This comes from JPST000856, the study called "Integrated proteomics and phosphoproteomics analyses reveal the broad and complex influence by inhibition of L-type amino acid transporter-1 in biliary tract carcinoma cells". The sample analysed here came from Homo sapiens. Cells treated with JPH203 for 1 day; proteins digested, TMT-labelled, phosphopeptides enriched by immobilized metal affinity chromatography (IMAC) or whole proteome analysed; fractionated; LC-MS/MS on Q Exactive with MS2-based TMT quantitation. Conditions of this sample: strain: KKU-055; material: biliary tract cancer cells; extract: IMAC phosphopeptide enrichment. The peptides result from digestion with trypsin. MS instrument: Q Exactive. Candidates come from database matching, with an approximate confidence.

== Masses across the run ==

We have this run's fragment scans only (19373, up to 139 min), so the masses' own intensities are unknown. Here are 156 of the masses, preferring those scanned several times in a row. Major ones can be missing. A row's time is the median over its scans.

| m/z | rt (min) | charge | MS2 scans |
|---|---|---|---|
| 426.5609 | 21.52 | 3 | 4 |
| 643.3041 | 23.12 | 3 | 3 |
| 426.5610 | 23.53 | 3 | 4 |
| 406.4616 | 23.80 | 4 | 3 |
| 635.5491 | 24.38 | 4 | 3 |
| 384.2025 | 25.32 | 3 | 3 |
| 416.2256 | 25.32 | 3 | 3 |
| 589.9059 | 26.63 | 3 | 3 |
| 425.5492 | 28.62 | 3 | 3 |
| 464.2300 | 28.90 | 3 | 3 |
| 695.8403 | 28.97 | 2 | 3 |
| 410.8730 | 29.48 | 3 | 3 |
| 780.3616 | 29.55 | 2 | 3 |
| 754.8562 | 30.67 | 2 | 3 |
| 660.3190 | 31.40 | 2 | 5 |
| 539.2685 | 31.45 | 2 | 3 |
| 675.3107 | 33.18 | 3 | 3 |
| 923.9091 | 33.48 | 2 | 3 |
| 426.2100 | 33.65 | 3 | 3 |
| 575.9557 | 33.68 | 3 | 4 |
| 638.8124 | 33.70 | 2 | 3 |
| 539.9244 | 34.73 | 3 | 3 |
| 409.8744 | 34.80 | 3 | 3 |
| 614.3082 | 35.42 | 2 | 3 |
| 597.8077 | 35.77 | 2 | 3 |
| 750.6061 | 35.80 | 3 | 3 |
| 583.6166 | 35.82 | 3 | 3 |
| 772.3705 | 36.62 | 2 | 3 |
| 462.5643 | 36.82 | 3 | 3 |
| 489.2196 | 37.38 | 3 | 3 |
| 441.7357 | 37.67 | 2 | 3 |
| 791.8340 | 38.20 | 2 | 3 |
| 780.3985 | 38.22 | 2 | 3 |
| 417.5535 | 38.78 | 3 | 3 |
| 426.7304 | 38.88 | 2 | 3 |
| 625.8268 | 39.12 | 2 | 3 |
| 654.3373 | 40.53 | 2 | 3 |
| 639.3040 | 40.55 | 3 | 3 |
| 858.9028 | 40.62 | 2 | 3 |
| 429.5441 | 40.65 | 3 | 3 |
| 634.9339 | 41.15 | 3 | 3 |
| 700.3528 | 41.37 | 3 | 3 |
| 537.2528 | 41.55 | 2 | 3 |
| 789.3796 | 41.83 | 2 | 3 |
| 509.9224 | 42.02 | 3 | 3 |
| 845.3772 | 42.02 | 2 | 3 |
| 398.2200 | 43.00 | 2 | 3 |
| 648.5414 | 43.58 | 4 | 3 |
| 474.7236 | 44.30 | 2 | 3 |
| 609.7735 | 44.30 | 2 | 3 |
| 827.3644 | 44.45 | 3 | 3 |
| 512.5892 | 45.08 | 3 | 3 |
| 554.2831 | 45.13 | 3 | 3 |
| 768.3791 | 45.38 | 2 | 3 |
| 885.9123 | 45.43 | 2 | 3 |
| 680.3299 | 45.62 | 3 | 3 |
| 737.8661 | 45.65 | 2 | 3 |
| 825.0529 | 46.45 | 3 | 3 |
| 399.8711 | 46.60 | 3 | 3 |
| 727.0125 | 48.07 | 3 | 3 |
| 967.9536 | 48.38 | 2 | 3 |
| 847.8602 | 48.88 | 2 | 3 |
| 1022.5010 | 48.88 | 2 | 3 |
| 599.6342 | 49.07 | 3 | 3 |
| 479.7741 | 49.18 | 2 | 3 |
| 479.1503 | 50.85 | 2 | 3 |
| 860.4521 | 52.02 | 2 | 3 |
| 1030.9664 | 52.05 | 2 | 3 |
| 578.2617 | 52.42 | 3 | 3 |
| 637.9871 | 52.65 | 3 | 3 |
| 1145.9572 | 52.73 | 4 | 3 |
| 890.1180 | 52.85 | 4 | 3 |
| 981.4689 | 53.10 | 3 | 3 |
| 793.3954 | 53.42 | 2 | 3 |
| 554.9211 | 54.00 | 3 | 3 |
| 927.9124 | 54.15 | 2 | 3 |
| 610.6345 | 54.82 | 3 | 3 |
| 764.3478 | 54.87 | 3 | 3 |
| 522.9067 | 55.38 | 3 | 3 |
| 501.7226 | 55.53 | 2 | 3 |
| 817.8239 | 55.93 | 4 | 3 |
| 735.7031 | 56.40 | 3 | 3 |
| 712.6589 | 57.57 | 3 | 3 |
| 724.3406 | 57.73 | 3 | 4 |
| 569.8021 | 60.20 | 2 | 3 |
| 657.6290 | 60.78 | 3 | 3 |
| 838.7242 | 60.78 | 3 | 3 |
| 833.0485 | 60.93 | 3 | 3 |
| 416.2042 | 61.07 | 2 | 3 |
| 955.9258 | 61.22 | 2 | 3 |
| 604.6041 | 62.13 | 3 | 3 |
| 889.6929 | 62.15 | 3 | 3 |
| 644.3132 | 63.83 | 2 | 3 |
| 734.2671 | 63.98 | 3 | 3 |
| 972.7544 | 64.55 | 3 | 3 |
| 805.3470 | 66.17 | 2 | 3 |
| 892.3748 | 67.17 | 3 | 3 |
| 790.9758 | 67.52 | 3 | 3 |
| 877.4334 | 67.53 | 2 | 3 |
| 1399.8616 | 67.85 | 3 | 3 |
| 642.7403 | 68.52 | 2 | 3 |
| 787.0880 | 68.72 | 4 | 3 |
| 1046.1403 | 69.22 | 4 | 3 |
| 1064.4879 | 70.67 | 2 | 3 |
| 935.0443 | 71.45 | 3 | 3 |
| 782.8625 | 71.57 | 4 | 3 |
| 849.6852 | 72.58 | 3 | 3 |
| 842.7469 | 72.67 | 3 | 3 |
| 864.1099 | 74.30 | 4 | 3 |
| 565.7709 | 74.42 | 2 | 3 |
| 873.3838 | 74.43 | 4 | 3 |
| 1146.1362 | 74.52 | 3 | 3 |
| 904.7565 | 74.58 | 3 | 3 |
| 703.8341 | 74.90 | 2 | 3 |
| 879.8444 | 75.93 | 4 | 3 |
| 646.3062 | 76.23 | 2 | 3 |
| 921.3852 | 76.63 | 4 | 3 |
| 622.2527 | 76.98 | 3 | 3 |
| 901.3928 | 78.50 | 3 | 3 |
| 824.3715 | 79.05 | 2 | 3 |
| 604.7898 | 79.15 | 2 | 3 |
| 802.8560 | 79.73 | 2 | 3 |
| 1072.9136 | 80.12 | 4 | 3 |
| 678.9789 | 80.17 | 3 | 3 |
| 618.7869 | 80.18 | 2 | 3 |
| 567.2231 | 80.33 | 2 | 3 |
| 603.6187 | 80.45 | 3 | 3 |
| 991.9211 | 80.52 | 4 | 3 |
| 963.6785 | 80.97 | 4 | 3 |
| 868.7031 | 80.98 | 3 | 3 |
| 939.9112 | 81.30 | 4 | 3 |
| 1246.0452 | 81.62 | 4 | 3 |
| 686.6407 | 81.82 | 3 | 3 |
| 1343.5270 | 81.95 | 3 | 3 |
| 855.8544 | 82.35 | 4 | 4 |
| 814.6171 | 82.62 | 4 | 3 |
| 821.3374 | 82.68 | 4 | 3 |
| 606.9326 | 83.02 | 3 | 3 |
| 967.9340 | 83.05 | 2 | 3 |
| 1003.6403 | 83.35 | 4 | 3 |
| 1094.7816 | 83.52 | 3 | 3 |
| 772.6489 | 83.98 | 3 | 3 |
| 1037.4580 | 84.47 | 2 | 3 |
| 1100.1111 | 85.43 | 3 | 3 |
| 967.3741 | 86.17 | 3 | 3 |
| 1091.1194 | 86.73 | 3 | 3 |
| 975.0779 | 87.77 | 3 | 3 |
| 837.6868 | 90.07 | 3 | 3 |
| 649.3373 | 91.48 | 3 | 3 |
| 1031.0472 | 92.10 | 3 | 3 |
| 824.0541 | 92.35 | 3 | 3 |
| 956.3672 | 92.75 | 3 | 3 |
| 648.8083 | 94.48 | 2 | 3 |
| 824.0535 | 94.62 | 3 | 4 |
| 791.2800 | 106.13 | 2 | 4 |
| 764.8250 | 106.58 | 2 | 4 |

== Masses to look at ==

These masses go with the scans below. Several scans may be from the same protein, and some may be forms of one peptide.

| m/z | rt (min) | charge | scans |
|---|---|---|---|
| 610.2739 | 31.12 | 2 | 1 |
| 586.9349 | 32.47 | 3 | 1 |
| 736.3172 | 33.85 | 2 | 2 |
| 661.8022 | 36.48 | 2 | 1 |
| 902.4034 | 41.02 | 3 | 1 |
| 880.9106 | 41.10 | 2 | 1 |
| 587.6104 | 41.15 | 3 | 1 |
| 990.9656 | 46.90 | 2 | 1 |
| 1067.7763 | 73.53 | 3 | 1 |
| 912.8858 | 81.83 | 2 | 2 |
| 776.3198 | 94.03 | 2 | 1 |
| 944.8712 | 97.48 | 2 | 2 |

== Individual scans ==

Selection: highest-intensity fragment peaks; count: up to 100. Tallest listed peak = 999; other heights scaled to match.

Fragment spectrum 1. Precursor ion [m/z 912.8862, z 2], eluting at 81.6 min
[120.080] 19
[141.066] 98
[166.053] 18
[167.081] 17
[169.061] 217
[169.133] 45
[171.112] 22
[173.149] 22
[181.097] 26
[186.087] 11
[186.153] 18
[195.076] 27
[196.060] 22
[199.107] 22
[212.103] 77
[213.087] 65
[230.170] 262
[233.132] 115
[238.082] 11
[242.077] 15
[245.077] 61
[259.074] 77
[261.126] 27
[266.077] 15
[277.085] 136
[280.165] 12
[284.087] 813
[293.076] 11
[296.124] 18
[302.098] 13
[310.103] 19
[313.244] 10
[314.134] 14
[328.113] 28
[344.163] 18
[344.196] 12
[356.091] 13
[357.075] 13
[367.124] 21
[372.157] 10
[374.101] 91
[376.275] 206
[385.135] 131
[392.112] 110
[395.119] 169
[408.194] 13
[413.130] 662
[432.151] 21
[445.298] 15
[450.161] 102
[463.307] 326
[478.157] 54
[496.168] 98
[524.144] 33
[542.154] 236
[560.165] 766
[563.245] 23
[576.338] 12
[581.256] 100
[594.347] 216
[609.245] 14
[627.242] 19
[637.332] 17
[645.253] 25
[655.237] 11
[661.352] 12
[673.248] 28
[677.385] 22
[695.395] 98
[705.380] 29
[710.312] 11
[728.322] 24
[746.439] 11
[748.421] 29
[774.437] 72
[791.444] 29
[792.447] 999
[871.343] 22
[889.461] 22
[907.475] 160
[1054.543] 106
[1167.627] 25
What it could be:
#1 (+42.01)-S(+79.97)GDEM(+15.99)IFDPTMSK(+229.16) (prob. 0.99)
Assigned peaks:
| m/z | ion |
|---|---|
| 376.275 | y1 |
| 463.307 | y2 |
| 594.347 | y3 |
| 695.395 | y4 |
| 792.447 | y5 |
| 907.475 | y6 |
| 1054.543 | y7 |
| 1167.627 | y8 |
| 445.298 | y2-H2O |
| 576.338 | y3-H2O |
| 677.385 | y4-H2O |
| 774.437 | y5-H2O |
| 889.461 | y6-H2O |
| 169.061 | b2-H3PO4 |
| 284.087 | b3-H3PO4 |
| 413.130 | b4-H3PO4 |
| 560.165 | b5-H3PO4 |
| 673.248 | b6-H3PO4 |
| 171.112 | int(PT-CO) |
| 181.097 | int(PT-H2O) |
| 199.107 | int(PT) |
| 213.087 | int(DP) |
| 233.132 | int(M(+15.99)I-CO) |
| 245.077 | int(DE) |
| 259.074 | int(EM(+15.99)-H2O) |
| 261.126 | int(M(+15.99)I) |
| 277.085 | int(EM(+15.99)) |
| 296.124 | int(DPT-H2O) |
| 302.098 | int(GDE) |
| 314.134 | int(DPT) |
| 374.101 | int(DEM(+15.99)-H2O) |
| 392.112 | int(DEM(+15.99)) |
| 408.194 | int(M(+15.99)IF) |
| 120.080 | Imm-F |
| 230.170 | cleaved tag |

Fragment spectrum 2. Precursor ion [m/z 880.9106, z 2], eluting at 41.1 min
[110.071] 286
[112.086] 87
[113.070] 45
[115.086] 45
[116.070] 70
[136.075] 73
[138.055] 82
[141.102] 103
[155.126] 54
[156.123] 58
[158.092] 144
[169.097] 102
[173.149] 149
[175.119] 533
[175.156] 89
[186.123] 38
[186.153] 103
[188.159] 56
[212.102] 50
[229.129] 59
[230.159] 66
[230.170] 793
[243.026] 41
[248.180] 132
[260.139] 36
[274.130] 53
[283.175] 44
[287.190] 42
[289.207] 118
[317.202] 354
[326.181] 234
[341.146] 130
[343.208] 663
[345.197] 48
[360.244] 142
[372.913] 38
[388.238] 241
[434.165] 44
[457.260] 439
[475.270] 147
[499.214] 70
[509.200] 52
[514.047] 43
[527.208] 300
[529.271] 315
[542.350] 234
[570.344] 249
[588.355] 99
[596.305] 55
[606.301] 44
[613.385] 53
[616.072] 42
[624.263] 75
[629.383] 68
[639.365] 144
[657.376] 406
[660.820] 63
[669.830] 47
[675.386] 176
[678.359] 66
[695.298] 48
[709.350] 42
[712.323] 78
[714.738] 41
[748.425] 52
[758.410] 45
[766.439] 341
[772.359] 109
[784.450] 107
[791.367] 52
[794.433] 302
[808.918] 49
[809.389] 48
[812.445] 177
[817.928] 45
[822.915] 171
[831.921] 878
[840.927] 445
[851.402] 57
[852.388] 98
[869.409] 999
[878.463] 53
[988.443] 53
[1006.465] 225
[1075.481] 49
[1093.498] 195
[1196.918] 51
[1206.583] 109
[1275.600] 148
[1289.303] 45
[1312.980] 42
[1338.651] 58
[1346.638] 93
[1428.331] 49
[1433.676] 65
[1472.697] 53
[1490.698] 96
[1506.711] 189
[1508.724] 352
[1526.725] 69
What it could be:
#1 (+229.16)-SASLS(+79.97)HPGGEGEPAR (prob. 0.95)
#2 (+229.16)-SAS(+79.97)LSHPGGEGEPAR (prob. 0.05)
Localization is not certain.
Assigned peaks for the leading candidate:
| m/z | ion |
|---|---|
| 175.119 | y1 |
| 343.208 | y3 |
| 529.271 | y5 |
| 772.359 | y8 |
| 869.409 | y9 |
| 1006.465 | y10 |
| 317.202 | b1 |
| 388.238 | b2 |
| 475.270 | b3 |
| 588.355 | b4 |
| 158.092 | y1-NH3 |
| 229.129 | y2-NH3 |
| 326.181 | y3-NH3 |
| 851.402 | y9-H2O |
| 852.388 | y9-NH3 |
| 1075.481 | y11-H3PO4 |
| 1275.600 | y13-H3PO4 |
| 1346.638 | y14-H3PO4 |
| 457.260 | b3-H2O |
| 570.344 | b4-H2O |
| 657.376 | b5-H3PO4 |
| 794.433 | b6-H3PO4 |
| 596.305 | b11-H3PO4^2+ |
| 660.820 | b12-H3PO4^2+ |
| 709.350 | b13-H3PO4^2+ |
| 289.207 | a1 |
| 360.244 | a2 |
| 831.921 | parent-H3PO4^2+ |
| 141.102 | int(PA-CO) |
| 169.097 | int(PA) |
| 212.102 | int(PGG) |
| 341.146 | int(PGGE) |
| 527.208 | int(PGGEGE) |
| 110.071 | Imm-H |
| 112.086 | Imm-R-NH3 |
| 230.170 | cleaved tag |

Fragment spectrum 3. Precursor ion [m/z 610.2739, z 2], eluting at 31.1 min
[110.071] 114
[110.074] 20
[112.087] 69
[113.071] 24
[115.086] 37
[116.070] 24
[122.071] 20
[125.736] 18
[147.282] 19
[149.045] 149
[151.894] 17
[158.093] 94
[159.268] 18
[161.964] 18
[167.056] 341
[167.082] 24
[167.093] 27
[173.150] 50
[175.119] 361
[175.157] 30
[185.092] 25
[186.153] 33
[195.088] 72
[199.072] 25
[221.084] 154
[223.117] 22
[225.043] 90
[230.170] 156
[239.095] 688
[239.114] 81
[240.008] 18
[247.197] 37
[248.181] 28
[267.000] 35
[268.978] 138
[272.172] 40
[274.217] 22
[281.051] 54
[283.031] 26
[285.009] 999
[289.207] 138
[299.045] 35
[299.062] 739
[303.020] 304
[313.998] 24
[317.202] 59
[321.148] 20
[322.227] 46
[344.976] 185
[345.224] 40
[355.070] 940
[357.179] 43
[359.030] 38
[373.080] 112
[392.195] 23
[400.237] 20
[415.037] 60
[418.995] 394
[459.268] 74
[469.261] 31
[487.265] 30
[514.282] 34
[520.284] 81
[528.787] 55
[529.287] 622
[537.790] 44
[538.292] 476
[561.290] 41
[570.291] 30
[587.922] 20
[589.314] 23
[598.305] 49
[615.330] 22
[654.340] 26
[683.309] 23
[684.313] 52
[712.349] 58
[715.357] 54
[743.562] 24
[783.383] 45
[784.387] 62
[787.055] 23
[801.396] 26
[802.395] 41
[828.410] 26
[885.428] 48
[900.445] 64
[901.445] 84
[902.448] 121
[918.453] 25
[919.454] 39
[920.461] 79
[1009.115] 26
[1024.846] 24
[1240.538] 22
What it could be: no reliable match

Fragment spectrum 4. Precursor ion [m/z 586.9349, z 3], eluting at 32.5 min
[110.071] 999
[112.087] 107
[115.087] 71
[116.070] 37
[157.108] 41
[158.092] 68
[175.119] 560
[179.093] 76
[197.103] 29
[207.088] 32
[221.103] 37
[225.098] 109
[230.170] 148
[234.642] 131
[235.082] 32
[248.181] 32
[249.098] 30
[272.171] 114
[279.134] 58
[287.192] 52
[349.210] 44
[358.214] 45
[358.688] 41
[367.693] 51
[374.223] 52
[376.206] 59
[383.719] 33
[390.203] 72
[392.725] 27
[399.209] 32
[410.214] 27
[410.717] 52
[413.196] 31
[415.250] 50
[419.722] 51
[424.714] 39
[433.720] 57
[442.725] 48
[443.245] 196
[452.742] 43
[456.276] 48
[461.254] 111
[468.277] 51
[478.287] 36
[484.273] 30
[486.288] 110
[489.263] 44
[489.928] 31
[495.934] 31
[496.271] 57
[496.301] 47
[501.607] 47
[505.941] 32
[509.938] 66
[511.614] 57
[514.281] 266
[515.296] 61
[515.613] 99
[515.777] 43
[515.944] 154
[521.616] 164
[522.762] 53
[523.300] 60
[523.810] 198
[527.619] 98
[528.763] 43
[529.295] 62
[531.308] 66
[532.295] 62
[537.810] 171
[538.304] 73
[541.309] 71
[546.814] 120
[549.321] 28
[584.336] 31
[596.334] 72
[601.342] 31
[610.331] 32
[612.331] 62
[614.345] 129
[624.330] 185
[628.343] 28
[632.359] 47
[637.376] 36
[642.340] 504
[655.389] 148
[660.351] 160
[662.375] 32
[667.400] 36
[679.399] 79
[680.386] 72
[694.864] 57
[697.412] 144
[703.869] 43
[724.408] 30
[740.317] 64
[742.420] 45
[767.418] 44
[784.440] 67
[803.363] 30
What it could be:
#1 (+229.16)-GSS(+79.97)AQHSPSS(+79.97)LRR (prob. 0.35)
#2 (+229.16)-GSS(+79.97)AQHS(+79.97)PSSLRR (prob. 0.25)
#3 (+229.16)-GSS(+79.97)AQHSPS(+79.97)SLRR (prob. 0.25)
#4 (+229.16)-GSSAQHS(+79.97)PSS(+79.97)LRR (prob. 0.05)
Localization is not certain.
Assigned peaks for the leading candidate:
| m/z | ion |
|---|---|
| 175.119 | y1 |
| 287.192 | b1 |
| 374.223 | b2 |
| 740.317 | b5 |
| 157.108 | y1-H2O |
| 158.092 | y1-NH3 |
| 697.412 | y6-H3PO4 |
| 349.210 | y6-H3PO4^2+ |
| 784.440 | y7-H3PO4 |
| 392.725 | y7-H3PO4^2+ |
| 461.254 | y8-H3PO4^2+ |
| 443.245 | b3-H3PO4 |
| 514.281 | b4-H3PO4 |
| 642.340 | b5-H3PO4 |
| 390.203 | b6-H3PO4^2+ |
| 433.720 | b7-H3PO4^2+ |
| 110.071 | Imm-H |
| 112.087 | Imm-R-NH3 |
| 230.170 | cleaved tag |

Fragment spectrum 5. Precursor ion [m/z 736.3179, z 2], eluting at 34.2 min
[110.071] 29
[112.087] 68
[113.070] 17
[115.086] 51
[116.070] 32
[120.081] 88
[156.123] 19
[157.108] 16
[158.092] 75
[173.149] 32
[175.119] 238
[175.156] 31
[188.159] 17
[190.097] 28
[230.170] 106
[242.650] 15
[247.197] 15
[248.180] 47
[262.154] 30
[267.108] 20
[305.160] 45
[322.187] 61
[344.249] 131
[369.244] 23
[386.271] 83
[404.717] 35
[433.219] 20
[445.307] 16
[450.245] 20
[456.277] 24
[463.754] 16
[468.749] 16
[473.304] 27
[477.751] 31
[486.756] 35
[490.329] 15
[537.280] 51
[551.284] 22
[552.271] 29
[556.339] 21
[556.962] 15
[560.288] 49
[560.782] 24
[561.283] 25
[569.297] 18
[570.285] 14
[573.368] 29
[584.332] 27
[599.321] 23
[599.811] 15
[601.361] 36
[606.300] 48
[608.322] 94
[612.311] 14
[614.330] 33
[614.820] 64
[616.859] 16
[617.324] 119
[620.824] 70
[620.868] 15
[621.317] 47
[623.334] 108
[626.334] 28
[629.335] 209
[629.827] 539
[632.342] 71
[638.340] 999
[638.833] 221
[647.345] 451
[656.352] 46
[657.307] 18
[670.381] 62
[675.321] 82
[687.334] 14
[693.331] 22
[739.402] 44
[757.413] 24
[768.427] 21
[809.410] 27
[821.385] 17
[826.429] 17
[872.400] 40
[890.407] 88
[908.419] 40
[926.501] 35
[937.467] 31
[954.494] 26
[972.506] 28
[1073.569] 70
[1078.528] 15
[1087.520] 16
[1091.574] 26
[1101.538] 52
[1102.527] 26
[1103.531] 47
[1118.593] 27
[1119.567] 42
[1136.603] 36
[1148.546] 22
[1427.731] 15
What it could be:
#1 (+229.16)-RSQS(+79.97)SS(+79.97)QFR (prob. 0.50)
#2 (+229.16)-RSQS(+79.97)S(+79.97)SQFR (prob. 0.45)
Localization is not certain.
Assigned peaks for the leading candidate:
| m/z | ion |
|---|---|
| 175.119 | y1 |
| 322.187 | y2 |
| 450.245 | y3 |
| 386.271 | b1 |
| 473.304 | b2 |
| 601.361 | b3 |
| 157.108 | y1-H2O |
| 158.092 | y1-NH3 |
| 305.160 | y2-NH3 |
| 433.219 | y3-NH3 |
| 606.300 | y5-H3PO4 |
| 456.277 | b2-NH3 |
| 584.332 | b3-NH3 |
| 670.381 | b4-H3PO4 |
| 757.413 | b5-H3PO4 |
| 445.307 | a2 |
| 573.368 | a3 |
| 687.334 | parent-H3PO4^2+ |
| 112.087 | Imm-R-NH3 |
| 120.081 | Imm-F |
| 230.170 | cleaved tag |

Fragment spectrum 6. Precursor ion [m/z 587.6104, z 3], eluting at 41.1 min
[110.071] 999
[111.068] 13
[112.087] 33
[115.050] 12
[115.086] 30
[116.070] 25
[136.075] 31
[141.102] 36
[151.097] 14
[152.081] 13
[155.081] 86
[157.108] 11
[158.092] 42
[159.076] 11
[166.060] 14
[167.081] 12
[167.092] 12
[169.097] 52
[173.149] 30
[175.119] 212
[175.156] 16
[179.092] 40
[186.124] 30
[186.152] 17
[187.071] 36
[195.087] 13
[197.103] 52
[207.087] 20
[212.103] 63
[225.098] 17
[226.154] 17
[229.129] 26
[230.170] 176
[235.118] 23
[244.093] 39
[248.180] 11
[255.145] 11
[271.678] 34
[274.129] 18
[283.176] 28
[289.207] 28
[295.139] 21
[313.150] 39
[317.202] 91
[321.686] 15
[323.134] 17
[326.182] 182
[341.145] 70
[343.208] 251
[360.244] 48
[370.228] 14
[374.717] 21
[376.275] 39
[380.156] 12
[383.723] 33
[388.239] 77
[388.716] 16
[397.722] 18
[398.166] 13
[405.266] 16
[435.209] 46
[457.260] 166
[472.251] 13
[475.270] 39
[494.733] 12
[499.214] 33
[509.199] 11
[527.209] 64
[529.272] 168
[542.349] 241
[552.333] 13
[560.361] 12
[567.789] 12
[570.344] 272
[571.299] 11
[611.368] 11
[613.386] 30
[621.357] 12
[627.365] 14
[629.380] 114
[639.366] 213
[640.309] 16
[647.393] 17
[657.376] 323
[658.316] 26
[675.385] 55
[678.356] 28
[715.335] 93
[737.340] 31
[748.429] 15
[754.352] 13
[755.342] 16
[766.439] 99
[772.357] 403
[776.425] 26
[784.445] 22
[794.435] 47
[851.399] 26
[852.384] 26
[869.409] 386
Same neutral mass as scan 2, at another charge and at about the same time. The peaks in common include scan 2's b1, b2, b3, y1, y3, y5, y8 and y9.
What it could be:
#1 (+229.16)-SASLS(+79.97)HPGGEGEPAR (prob. 0.50)
#2 (+229.16)-SAS(+79.97)LSHPGGEGEPAR (prob. 0.45)
Localization is not certain.
Assigned peaks for the leading candidate:
| m/z | ion |
|---|---|
| 175.119 | y1 |
| 343.208 | y3 |
| 472.251 | y4 |
| 529.272 | y5 |
| 658.316 | y6 |
| 715.335 | y7 |
| 772.357 | y8 |
| 869.409 | y9 |
| 435.209 | y9^2+ |
| 317.202 | b1 |
| 388.239 | b2 |
| 475.270 | b3 |
| 157.108 | y1-H2O |
| 158.092 | y1-NH3 |
| 229.129 | y2-NH3 |
| 326.182 | y3-NH3 |
| 640.309 | y6-H2O |
| 754.352 | y8-H2O |
| 851.399 | y9-H2O |
| 852.384 | y9-NH3 |
| 494.733 | y10-H2O^2+ |
| 370.228 | b2-H2O |
| 457.260 | b3-H2O |
| 570.344 | b4-H2O |
| 657.376 | b5-H3PO4 |
| 737.340 | b5-H2O |
| 794.435 | b6-H3PO4 |
| 397.722 | b6-H3PO4^2+ |
| 567.789 | b10-H3PO4^2+ |
| 289.207 | a1 |
| 360.244 | a2 |
| 115.050 | int(GG) |
| 141.102 | int(PA-CO) |
| 155.081 | int(PG) |
| 159.076 | int(AS) |
| 169.097 | int(PA) |
| 187.071 | int(GE) |
| 212.103 | int(PGG) |
| 235.118 | int(HP) |
| 244.093 | int(GGE) |
| 341.145 | int(PGGE) |
| 398.166 | int(PGGEG) |
| 527.209 | int(PGGEGE) |
| 110.071 | Imm-H |
| 112.087 | Imm-R-NH3 |
| 230.170 | cleaved tag |

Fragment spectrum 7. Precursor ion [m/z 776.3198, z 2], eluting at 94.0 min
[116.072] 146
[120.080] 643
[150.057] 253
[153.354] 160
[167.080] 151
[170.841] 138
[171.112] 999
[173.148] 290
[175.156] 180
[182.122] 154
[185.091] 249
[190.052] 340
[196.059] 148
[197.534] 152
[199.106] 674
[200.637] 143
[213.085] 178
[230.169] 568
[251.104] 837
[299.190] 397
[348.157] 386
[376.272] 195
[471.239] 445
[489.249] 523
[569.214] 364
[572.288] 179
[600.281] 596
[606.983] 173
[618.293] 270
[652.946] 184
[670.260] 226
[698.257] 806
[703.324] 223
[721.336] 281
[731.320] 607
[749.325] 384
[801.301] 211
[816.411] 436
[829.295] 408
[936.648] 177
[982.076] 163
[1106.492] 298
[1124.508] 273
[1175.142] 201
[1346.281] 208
What it could be:
#1 (+229.16)-S(+79.97)GDEMIFDPTM (prob. 0.99)
Assigned peaks:
| m/z | ion |
|---|---|
| 150.057 | y1 |
| 251.104 | y2 |
| 348.157 | y3 |
| 569.214 | b3 |
| 698.257 | b4 |
| 829.295 | b5 |
| 471.239 | b3-H3PO4 |
| 600.281 | b4-H3PO4 |
| 731.320 | b5-H3PO4 |
| 1106.492 | b8-H3PO4 |
| 670.260 | a4 |
| 801.301 | a5 |
| 120.080 | Imm-F |
| 230.169 | cleaved tag |

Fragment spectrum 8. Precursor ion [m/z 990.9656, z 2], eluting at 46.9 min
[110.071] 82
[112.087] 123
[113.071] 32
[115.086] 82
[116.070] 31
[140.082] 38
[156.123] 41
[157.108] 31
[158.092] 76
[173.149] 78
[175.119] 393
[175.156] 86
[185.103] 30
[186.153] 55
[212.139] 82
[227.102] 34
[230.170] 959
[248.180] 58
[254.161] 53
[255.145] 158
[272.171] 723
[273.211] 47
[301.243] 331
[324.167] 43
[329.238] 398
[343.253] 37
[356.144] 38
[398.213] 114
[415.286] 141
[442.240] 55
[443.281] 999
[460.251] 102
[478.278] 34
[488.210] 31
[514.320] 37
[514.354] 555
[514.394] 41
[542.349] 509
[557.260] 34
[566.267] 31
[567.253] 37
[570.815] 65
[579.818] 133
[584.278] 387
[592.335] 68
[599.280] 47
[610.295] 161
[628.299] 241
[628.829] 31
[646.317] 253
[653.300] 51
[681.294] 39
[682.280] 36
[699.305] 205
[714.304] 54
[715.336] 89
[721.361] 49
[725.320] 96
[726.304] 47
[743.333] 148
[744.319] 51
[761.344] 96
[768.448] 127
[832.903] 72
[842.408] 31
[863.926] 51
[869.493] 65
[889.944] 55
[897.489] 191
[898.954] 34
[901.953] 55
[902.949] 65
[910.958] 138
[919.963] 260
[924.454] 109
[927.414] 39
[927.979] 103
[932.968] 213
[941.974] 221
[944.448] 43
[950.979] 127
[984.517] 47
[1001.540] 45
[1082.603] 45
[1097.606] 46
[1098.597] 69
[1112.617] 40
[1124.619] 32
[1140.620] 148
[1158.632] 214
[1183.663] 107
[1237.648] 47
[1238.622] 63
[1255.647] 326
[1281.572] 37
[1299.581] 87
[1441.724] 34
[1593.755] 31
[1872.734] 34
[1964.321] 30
What it could be:
#1 (+229.16)-VNVPEESRN(+0.98)GET(+79.97)SPR (prob. 0.90)
Assigned peaks:
| m/z | ion |
|---|---|
| 175.119 | y1 |
| 272.171 | y2 |
| 329.238 | b1 |
| 443.281 | b2 |
| 542.349 | b3 |
| 768.448 | b5 |
| 897.489 | b6 |
| 984.517 | b7 |
| 1140.620 | b8 |
| 570.815 | b8^2+ |
| 1255.647 | b9 |
| 1441.724 | b11 |
| 721.361 | b11^2+ |
| 157.108 | y1-H2O |
| 158.092 | y1-NH3 |
| 254.161 | y2-H2O |
| 255.145 | y2-NH3 |
| 442.240 | y4-H3PO4 |
| 628.299 | y6-H3PO4 |
| 743.333 | y7-H3PO4 |
| 1237.648 | b9-H2O |
| 1238.622 | b9-NH3 |
| 301.243 | a1 |
| 415.286 | a2 |
| 514.354 | a3 |
| 869.493 | a6 |
| 941.974 | parent-H3PO4^2+ |
| 227.102 | int(PE) |
| 356.144 | int(PEE) |
| 488.210 | int(ESRN(+0.98)) |
| 599.280 | int(PEESR) |
| 714.304 | int(PEESRN(+0.98)) |
| 112.087 | Imm-R-NH3 |
| 230.170 | cleaved tag |

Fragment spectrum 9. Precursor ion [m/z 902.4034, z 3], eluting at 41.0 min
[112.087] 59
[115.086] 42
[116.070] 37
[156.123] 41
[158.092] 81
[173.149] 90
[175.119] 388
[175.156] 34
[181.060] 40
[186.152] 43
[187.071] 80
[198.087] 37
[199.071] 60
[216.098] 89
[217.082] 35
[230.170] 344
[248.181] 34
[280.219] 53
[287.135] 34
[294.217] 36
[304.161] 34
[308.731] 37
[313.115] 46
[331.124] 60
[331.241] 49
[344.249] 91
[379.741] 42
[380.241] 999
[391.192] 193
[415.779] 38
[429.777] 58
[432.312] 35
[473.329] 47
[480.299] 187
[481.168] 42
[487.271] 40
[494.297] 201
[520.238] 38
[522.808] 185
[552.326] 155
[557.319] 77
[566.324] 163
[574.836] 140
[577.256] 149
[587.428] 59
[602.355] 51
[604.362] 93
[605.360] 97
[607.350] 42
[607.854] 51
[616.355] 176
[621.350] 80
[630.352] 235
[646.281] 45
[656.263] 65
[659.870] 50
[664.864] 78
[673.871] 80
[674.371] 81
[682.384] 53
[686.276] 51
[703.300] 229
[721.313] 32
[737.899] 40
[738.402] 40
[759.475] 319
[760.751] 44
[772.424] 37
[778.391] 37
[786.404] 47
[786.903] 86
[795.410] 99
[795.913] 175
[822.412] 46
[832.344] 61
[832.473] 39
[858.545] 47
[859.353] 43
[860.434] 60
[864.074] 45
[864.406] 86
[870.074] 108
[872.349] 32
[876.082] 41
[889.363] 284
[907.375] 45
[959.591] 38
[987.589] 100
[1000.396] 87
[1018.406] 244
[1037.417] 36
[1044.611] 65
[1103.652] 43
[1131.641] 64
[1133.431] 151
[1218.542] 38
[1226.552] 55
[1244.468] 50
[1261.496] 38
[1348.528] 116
What it could be:
#1 (+229.16)-K(+229.16)GDVEGSQSQDEGEGS(+79.97)GESER (prob. 0.99)
Assigned peaks:
| m/z | ion |
|---|---|
| 175.119 | y1 |
| 304.161 | y2 |
| 391.192 | y3 |
| 520.238 | y4 |
| 577.256 | y5 |
| 587.428 | b1 |
| 294.217 | b1^2+ |
| 759.475 | b3 |
| 380.241 | b3^2+ |
| 858.545 | b4 |
| 429.777 | b4^2+ |
| 987.589 | b5 |
| 494.297 | b5^2+ |
| 1044.611 | b6 |
| 522.808 | b6^2+ |
| 1131.641 | b7 |
| 566.324 | b7^2+ |
| 630.352 | b8^2+ |
| 673.871 | b9^2+ |
| 737.899 | b10^2+ |
| 795.410 | b11^2+ |
| 158.092 | y1-NH3 |
| 287.135 | y2-NH3 |
| 646.281 | y6-H3PO4 |
| 703.300 | y7-H3PO4 |
| 832.344 | y8-H3PO4 |
| 889.363 | y9-H3PO4 |
| 1018.406 | y10-H3PO4 |
| 1133.431 | y11-H3PO4 |
| 1261.496 | y12-H3PO4 |
| 1348.528 | y13-H3PO4 |
| 557.319 | b7-H2O^2+ |
| 621.350 | b8-H2O^2+ |
| 664.864 | b9-H2O^2+ |
| 786.404 | b11-H2O^2+ |
| 786.903 | b11-NH3^2+ |
| 959.591 | a5 |
| 1103.652 | a7 |
| 187.071 | int(EG) |
| 198.087 | int(SQ-H2O) |
| 199.071 | int(ES-H2O) |
| 216.098 | int(SQ) |
| 217.082 | int(ES) |
| 313.115 | int(SQD-H2O) |
| 331.124 | int(SQD) |
| 112.087 | Imm-R-NH3 |
| 230.170 | cleaved tag |
| 674.371 | b9^2+ M+1 |
| 738.402 | b10^2+ M+1 |
| 795.913 | b11^2+ M+1 |

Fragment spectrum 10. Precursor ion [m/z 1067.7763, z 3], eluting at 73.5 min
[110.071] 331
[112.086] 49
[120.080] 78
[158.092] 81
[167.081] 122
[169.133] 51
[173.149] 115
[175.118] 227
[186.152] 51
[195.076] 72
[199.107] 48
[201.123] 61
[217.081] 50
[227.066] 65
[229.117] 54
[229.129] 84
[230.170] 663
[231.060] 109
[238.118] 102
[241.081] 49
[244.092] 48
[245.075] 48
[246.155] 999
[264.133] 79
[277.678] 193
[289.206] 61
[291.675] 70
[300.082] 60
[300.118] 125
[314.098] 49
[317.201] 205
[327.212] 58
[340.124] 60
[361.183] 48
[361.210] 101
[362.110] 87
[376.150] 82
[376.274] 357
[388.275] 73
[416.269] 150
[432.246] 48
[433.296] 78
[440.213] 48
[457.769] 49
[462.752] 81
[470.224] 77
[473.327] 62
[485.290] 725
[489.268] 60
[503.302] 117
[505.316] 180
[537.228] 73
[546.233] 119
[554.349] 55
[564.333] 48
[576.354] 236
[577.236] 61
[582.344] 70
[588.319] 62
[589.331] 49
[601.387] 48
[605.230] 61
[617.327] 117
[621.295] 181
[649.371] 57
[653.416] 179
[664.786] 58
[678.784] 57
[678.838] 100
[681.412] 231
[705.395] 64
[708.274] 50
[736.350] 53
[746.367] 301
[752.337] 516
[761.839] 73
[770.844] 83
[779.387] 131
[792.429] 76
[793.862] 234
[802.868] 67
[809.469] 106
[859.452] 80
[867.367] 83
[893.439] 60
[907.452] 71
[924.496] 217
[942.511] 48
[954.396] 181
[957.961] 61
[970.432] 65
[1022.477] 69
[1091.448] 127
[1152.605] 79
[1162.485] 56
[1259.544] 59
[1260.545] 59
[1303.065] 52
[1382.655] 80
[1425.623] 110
What it could be:
#1 (+229.16)-SVS(+79.97)PVQDLDDDTPPS(+79.97)PAHSDMPYDAR (prob. 0.80)
#2 (+229.16)-SVS(+79.97)PVQDLDDDT(+79.97)PPSPAHSDMPYDAR (prob. 0.10)
Localization is not certain.
Assigned peaks for the leading candidate:
| m/z | ion |
|---|---|
| 175.118 | y1 |
| 246.155 | y2 |
| 361.183 | y3 |
| 621.295 | y5 |
| 752.337 | y6 |
| 867.367 | y7 |
| 954.396 | y8 |
| 1091.448 | y9 |
| 546.233 | y9^2+ |
| 1162.485 | y10 |
| 1259.544 | y11 |
| 317.201 | b1 |
| 416.269 | b2 |
| 779.387 | b5 |
| 907.452 | b6 |
| 1022.477 | b7 |
| 158.092 | y1-NH3 |
| 229.129 | y2-NH3 |
| 537.228 | y9-H2O^2+ |
| 664.786 | y12-H3PO4^2+ |
| 1425.623 | y13-H3PO4 |
| 761.839 | y14-H3PO4^2+ |
| 485.290 | b3-H3PO4 |
| 582.344 | b4-H3PO4 |
| 681.412 | b5-H3PO4 |
| 809.469 | b6-H3PO4 |
| 924.496 | b7-H3PO4 |
| 1152.605 | b9-H3PO4 |
| 1382.655 | b11-H3PO4 |
| 289.206 | a1 |
| 388.275 | a2 |
| 199.107 | int(TP) |
| 201.123 | int(DL-CO) |
| 217.081 | int(DT) |
| 229.117 | int(DL) |
| 231.060 | int(DD) |
| 244.092 | int(QD) |
| 340.124 | int(HSD) |
| 362.110 | int(PPS(+79.97)) |
| 376.150 | int(PYD) |
| 440.213 | int(PVQD) |
| 110.071 | Imm-H |
| 112.086 | Imm-R-NH3 |
| 230.170 | cleaved tag |
| 1260.545 | y11 M+1 |

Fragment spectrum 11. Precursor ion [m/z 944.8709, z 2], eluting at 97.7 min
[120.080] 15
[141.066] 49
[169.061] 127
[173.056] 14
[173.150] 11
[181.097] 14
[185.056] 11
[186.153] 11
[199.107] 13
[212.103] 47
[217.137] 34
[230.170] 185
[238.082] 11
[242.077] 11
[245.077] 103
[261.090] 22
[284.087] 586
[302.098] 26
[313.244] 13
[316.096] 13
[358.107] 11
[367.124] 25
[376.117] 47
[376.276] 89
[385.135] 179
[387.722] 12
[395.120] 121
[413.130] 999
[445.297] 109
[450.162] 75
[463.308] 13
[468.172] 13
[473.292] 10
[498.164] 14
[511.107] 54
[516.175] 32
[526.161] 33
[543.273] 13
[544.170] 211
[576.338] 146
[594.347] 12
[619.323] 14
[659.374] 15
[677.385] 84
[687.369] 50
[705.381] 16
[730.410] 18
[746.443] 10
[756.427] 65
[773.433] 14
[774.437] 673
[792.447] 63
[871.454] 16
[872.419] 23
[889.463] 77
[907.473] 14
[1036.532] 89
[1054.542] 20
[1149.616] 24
What it could be:
#1 (+42.01)-S(+79.97)GDEMIFDPTMS(+79.97)K(+229.16) (prob. 0.80)
#2 (+42.01)-S(+79.97)GDEMIFDPT(+79.97)MSK(+229.16) (prob. 0.15)
Localization is not certain.
Assigned peaks for the leading candidate:
| m/z | ion |
|---|---|
| 376.276 | y1 |
| 543.273 | y2 |
| 872.419 | y5 |
| 511.107 | b4 |
| 445.297 | y2-H3PO4 |
| 576.338 | y3-H3PO4 |
| 677.385 | y4-H3PO4 |
| 774.437 | y5-H3PO4 |
| 889.463 | y6-H3PO4 |
| 1036.532 | y7-H3PO4 |
| 1149.616 | y8-H3PO4 |
| 169.061 | b2-H3PO4 |
| 284.087 | b3-H3PO4 |
| 413.130 | b4-H3PO4 |
| 544.170 | b5-H3PO4 |
| 173.056 | int(GD) |
| 181.097 | int(PT-H2O) |
| 199.107 | int(PT) |
| 245.077 | int(DE) |
| 261.090 | int(EM) |
| 302.098 | int(GDE) |
| 358.107 | int(DEM-H2O) |
| 376.117 | int(DEM) |
| 120.080 | Imm-F |
| 230.170 | cleaved tag |

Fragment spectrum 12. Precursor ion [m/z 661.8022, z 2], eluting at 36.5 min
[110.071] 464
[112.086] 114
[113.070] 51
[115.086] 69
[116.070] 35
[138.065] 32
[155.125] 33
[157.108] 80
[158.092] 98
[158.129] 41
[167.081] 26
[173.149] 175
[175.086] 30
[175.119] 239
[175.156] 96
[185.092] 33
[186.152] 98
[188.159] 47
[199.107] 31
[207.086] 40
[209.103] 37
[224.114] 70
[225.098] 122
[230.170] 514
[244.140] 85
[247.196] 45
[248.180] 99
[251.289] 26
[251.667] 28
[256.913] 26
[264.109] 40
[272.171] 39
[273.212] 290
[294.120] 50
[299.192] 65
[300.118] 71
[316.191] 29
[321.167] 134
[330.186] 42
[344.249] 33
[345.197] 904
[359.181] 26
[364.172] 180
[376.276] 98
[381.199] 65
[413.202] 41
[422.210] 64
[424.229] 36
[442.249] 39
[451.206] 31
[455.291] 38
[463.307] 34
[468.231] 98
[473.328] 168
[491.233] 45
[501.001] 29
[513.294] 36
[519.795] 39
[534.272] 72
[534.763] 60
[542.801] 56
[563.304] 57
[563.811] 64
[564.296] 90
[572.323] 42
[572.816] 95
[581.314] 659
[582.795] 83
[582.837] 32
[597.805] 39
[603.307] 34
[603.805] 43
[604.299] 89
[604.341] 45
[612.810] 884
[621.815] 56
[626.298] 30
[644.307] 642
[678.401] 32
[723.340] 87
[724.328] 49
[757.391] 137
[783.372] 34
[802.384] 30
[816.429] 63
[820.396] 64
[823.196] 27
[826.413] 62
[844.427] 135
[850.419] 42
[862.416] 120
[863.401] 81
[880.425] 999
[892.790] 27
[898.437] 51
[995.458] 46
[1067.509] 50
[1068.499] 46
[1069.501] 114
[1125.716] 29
What it could be:
#1 (+229.16)-DPSDLSHS(+79.97)R (prob. 0.99)
Assigned peaks:
| m/z | ion |
|---|---|
| 175.119 | y1 |
| 345.197 | b1 |
| 442.249 | b2 |
| 644.307 | b4 |
| 757.391 | b5 |
| 844.427 | b6 |
| 157.108 | y1-H2O |
| 158.092 | y1-NH3 |
| 244.140 | y2-H3PO4 |
| 381.199 | y3-H3PO4 |
| 468.231 | y4-H3PO4 |
| 581.314 | y5-H3PO4 |
| 783.372 | y7-H3PO4 |
| 880.425 | y8-H3PO4 |
| 626.298 | b4-H2O |
| 826.413 | b6-H2O |
| 816.429 | a6 |
| 612.810 | parent-H3PO4^2+ |
| 167.081 | int(PS-H2O) |
| 185.092 | int(PS) |
| 207.086 | int(SH-H2O) |
| 225.098 | int(SH) |
| 300.118 | int(PSD) |
| 413.202 | int(PSDL) |
| 110.071 | Imm-H |
| 112.086 | Imm-R-NH3 |
| 230.170 | cleaved tag |

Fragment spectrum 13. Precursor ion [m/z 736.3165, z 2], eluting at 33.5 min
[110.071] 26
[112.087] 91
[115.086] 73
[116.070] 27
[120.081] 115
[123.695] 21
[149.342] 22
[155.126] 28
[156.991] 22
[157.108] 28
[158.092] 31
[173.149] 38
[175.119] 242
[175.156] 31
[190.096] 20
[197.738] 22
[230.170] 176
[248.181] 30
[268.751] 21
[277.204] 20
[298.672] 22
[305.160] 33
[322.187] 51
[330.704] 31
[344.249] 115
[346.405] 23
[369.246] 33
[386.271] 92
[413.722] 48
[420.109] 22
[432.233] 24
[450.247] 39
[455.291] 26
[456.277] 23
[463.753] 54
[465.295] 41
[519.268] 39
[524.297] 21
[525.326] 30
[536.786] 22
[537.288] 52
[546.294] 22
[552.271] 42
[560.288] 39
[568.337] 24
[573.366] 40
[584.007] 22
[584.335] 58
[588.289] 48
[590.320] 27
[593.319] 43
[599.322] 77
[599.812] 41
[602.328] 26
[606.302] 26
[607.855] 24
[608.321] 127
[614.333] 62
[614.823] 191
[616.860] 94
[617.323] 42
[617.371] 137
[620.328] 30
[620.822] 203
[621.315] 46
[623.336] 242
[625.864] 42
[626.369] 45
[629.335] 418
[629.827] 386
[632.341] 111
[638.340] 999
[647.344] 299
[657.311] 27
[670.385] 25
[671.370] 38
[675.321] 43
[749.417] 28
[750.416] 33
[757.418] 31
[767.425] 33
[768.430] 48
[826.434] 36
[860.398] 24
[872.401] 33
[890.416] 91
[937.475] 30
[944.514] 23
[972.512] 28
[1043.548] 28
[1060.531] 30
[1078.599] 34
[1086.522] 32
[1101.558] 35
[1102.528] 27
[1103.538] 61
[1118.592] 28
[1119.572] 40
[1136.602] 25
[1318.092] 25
What it could be:
#1 (+229.16)-RSQS(+79.97)SS(+79.97)QFR (prob. 0.60)
#2 (+229.16)-RSQSS(+79.97)S(+79.97)QFR (prob. 0.20)
#3 (+229.16)-RSQS(+79.97)S(+79.97)SQFR (prob. 0.05)
Localization is not certain.
Assigned peaks for the leading candidate:
| m/z | ion |
|---|---|
| 175.119 | y1 |
| 322.187 | y2 |
| 450.247 | y3 |
| 386.271 | b1 |
| 157.108 | y1-H2O |
| 158.092 | y1-NH3 |
| 305.160 | y2-NH3 |
| 432.233 | y3-H2O |
| 519.268 | y4-H3PO4 |
| 606.302 | y5-H3PO4 |
| 455.291 | b2-H2O |
| 456.277 | b2-NH3 |
| 584.335 | b3-NH3 |
| 670.385 | b4-H3PO4 |
| 757.418 | b5-H3PO4 |
| 573.366 | a3 |
| 112.087 | Imm-R-NH3 |
| 120.081 | Imm-F |
| 230.170 | cleaved tag |

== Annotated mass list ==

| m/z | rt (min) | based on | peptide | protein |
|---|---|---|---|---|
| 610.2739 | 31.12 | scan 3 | not assigned | - |
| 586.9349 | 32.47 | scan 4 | (+229.16)-GSS(+79.97)AQHSPSS(+79.97)LRR (site uncertain) | EEPD1 |
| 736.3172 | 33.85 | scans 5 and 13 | (+229.16)-RSQS(+79.97)SS(+79.97)QFR (site uncertain) | PPP2R5E |
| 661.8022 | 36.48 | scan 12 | (+229.16)-DPSDLSHS(+79.97)R | EEPD1 |
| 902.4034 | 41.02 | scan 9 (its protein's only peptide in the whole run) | (+229.16)-K(+229.16)GDVEGSQSQDEGEGS(+79.97)GESER | SMC3 (rests on one peptide) |
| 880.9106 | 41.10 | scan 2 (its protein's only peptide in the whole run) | (+229.16)-SASLS(+79.97)HPGGEGEPAR (site uncertain) | SHROOM1 (rests on one peptide) |
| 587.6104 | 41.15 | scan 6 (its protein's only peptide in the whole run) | (+229.16)-SASLS(+79.97)HPGGEGEPAR (site uncertain) | SHROOM1 (rests on one peptide) |
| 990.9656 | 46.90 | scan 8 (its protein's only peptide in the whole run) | (+229.16)-VNVPEESRN(+0.98)GET(+79.97)SPR | ADD3 (rests on one peptide) |
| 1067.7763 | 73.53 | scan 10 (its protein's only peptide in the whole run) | (+229.16)-SVS(+79.97)PVQDLDDDTPPS(+79.97)PAHSDMPYDAR (site uncertain) | FOXN3 (rests on one peptide) |
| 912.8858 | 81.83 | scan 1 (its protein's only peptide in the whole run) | (+42.01)-S(+79.97)GDEM(+15.99)IFDPTMSK(+229.16) | EIF2S2 (rests on one peptide) |
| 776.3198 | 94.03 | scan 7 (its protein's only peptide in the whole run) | (+229.16)-S(+79.97)GDEMIFDPTM | EIF2S2 (rests on one peptide) |
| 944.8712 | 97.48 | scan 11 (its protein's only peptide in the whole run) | (+42.01)-S(+79.97)GDEMIFDPTMS(+79.97)K(+229.16) (site uncertain) | EIF2S2 (rests on one peptide) |

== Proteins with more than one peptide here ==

- Scans 1, 7 and 11: 2 peptides of Eukaryotic translation initiation factor 2 subunit 2 (EIF2S2, P20042). These scans cover residues 2-14 of its 333 residues.
- Scans 4 and 12: 2 peptides of Endonuclease/exonuclease/phosphatase family domain-containing protein 1 (EEPD1, Q7L9B9). These scans cover residues 14-22 and 104-116 of its 569 residues.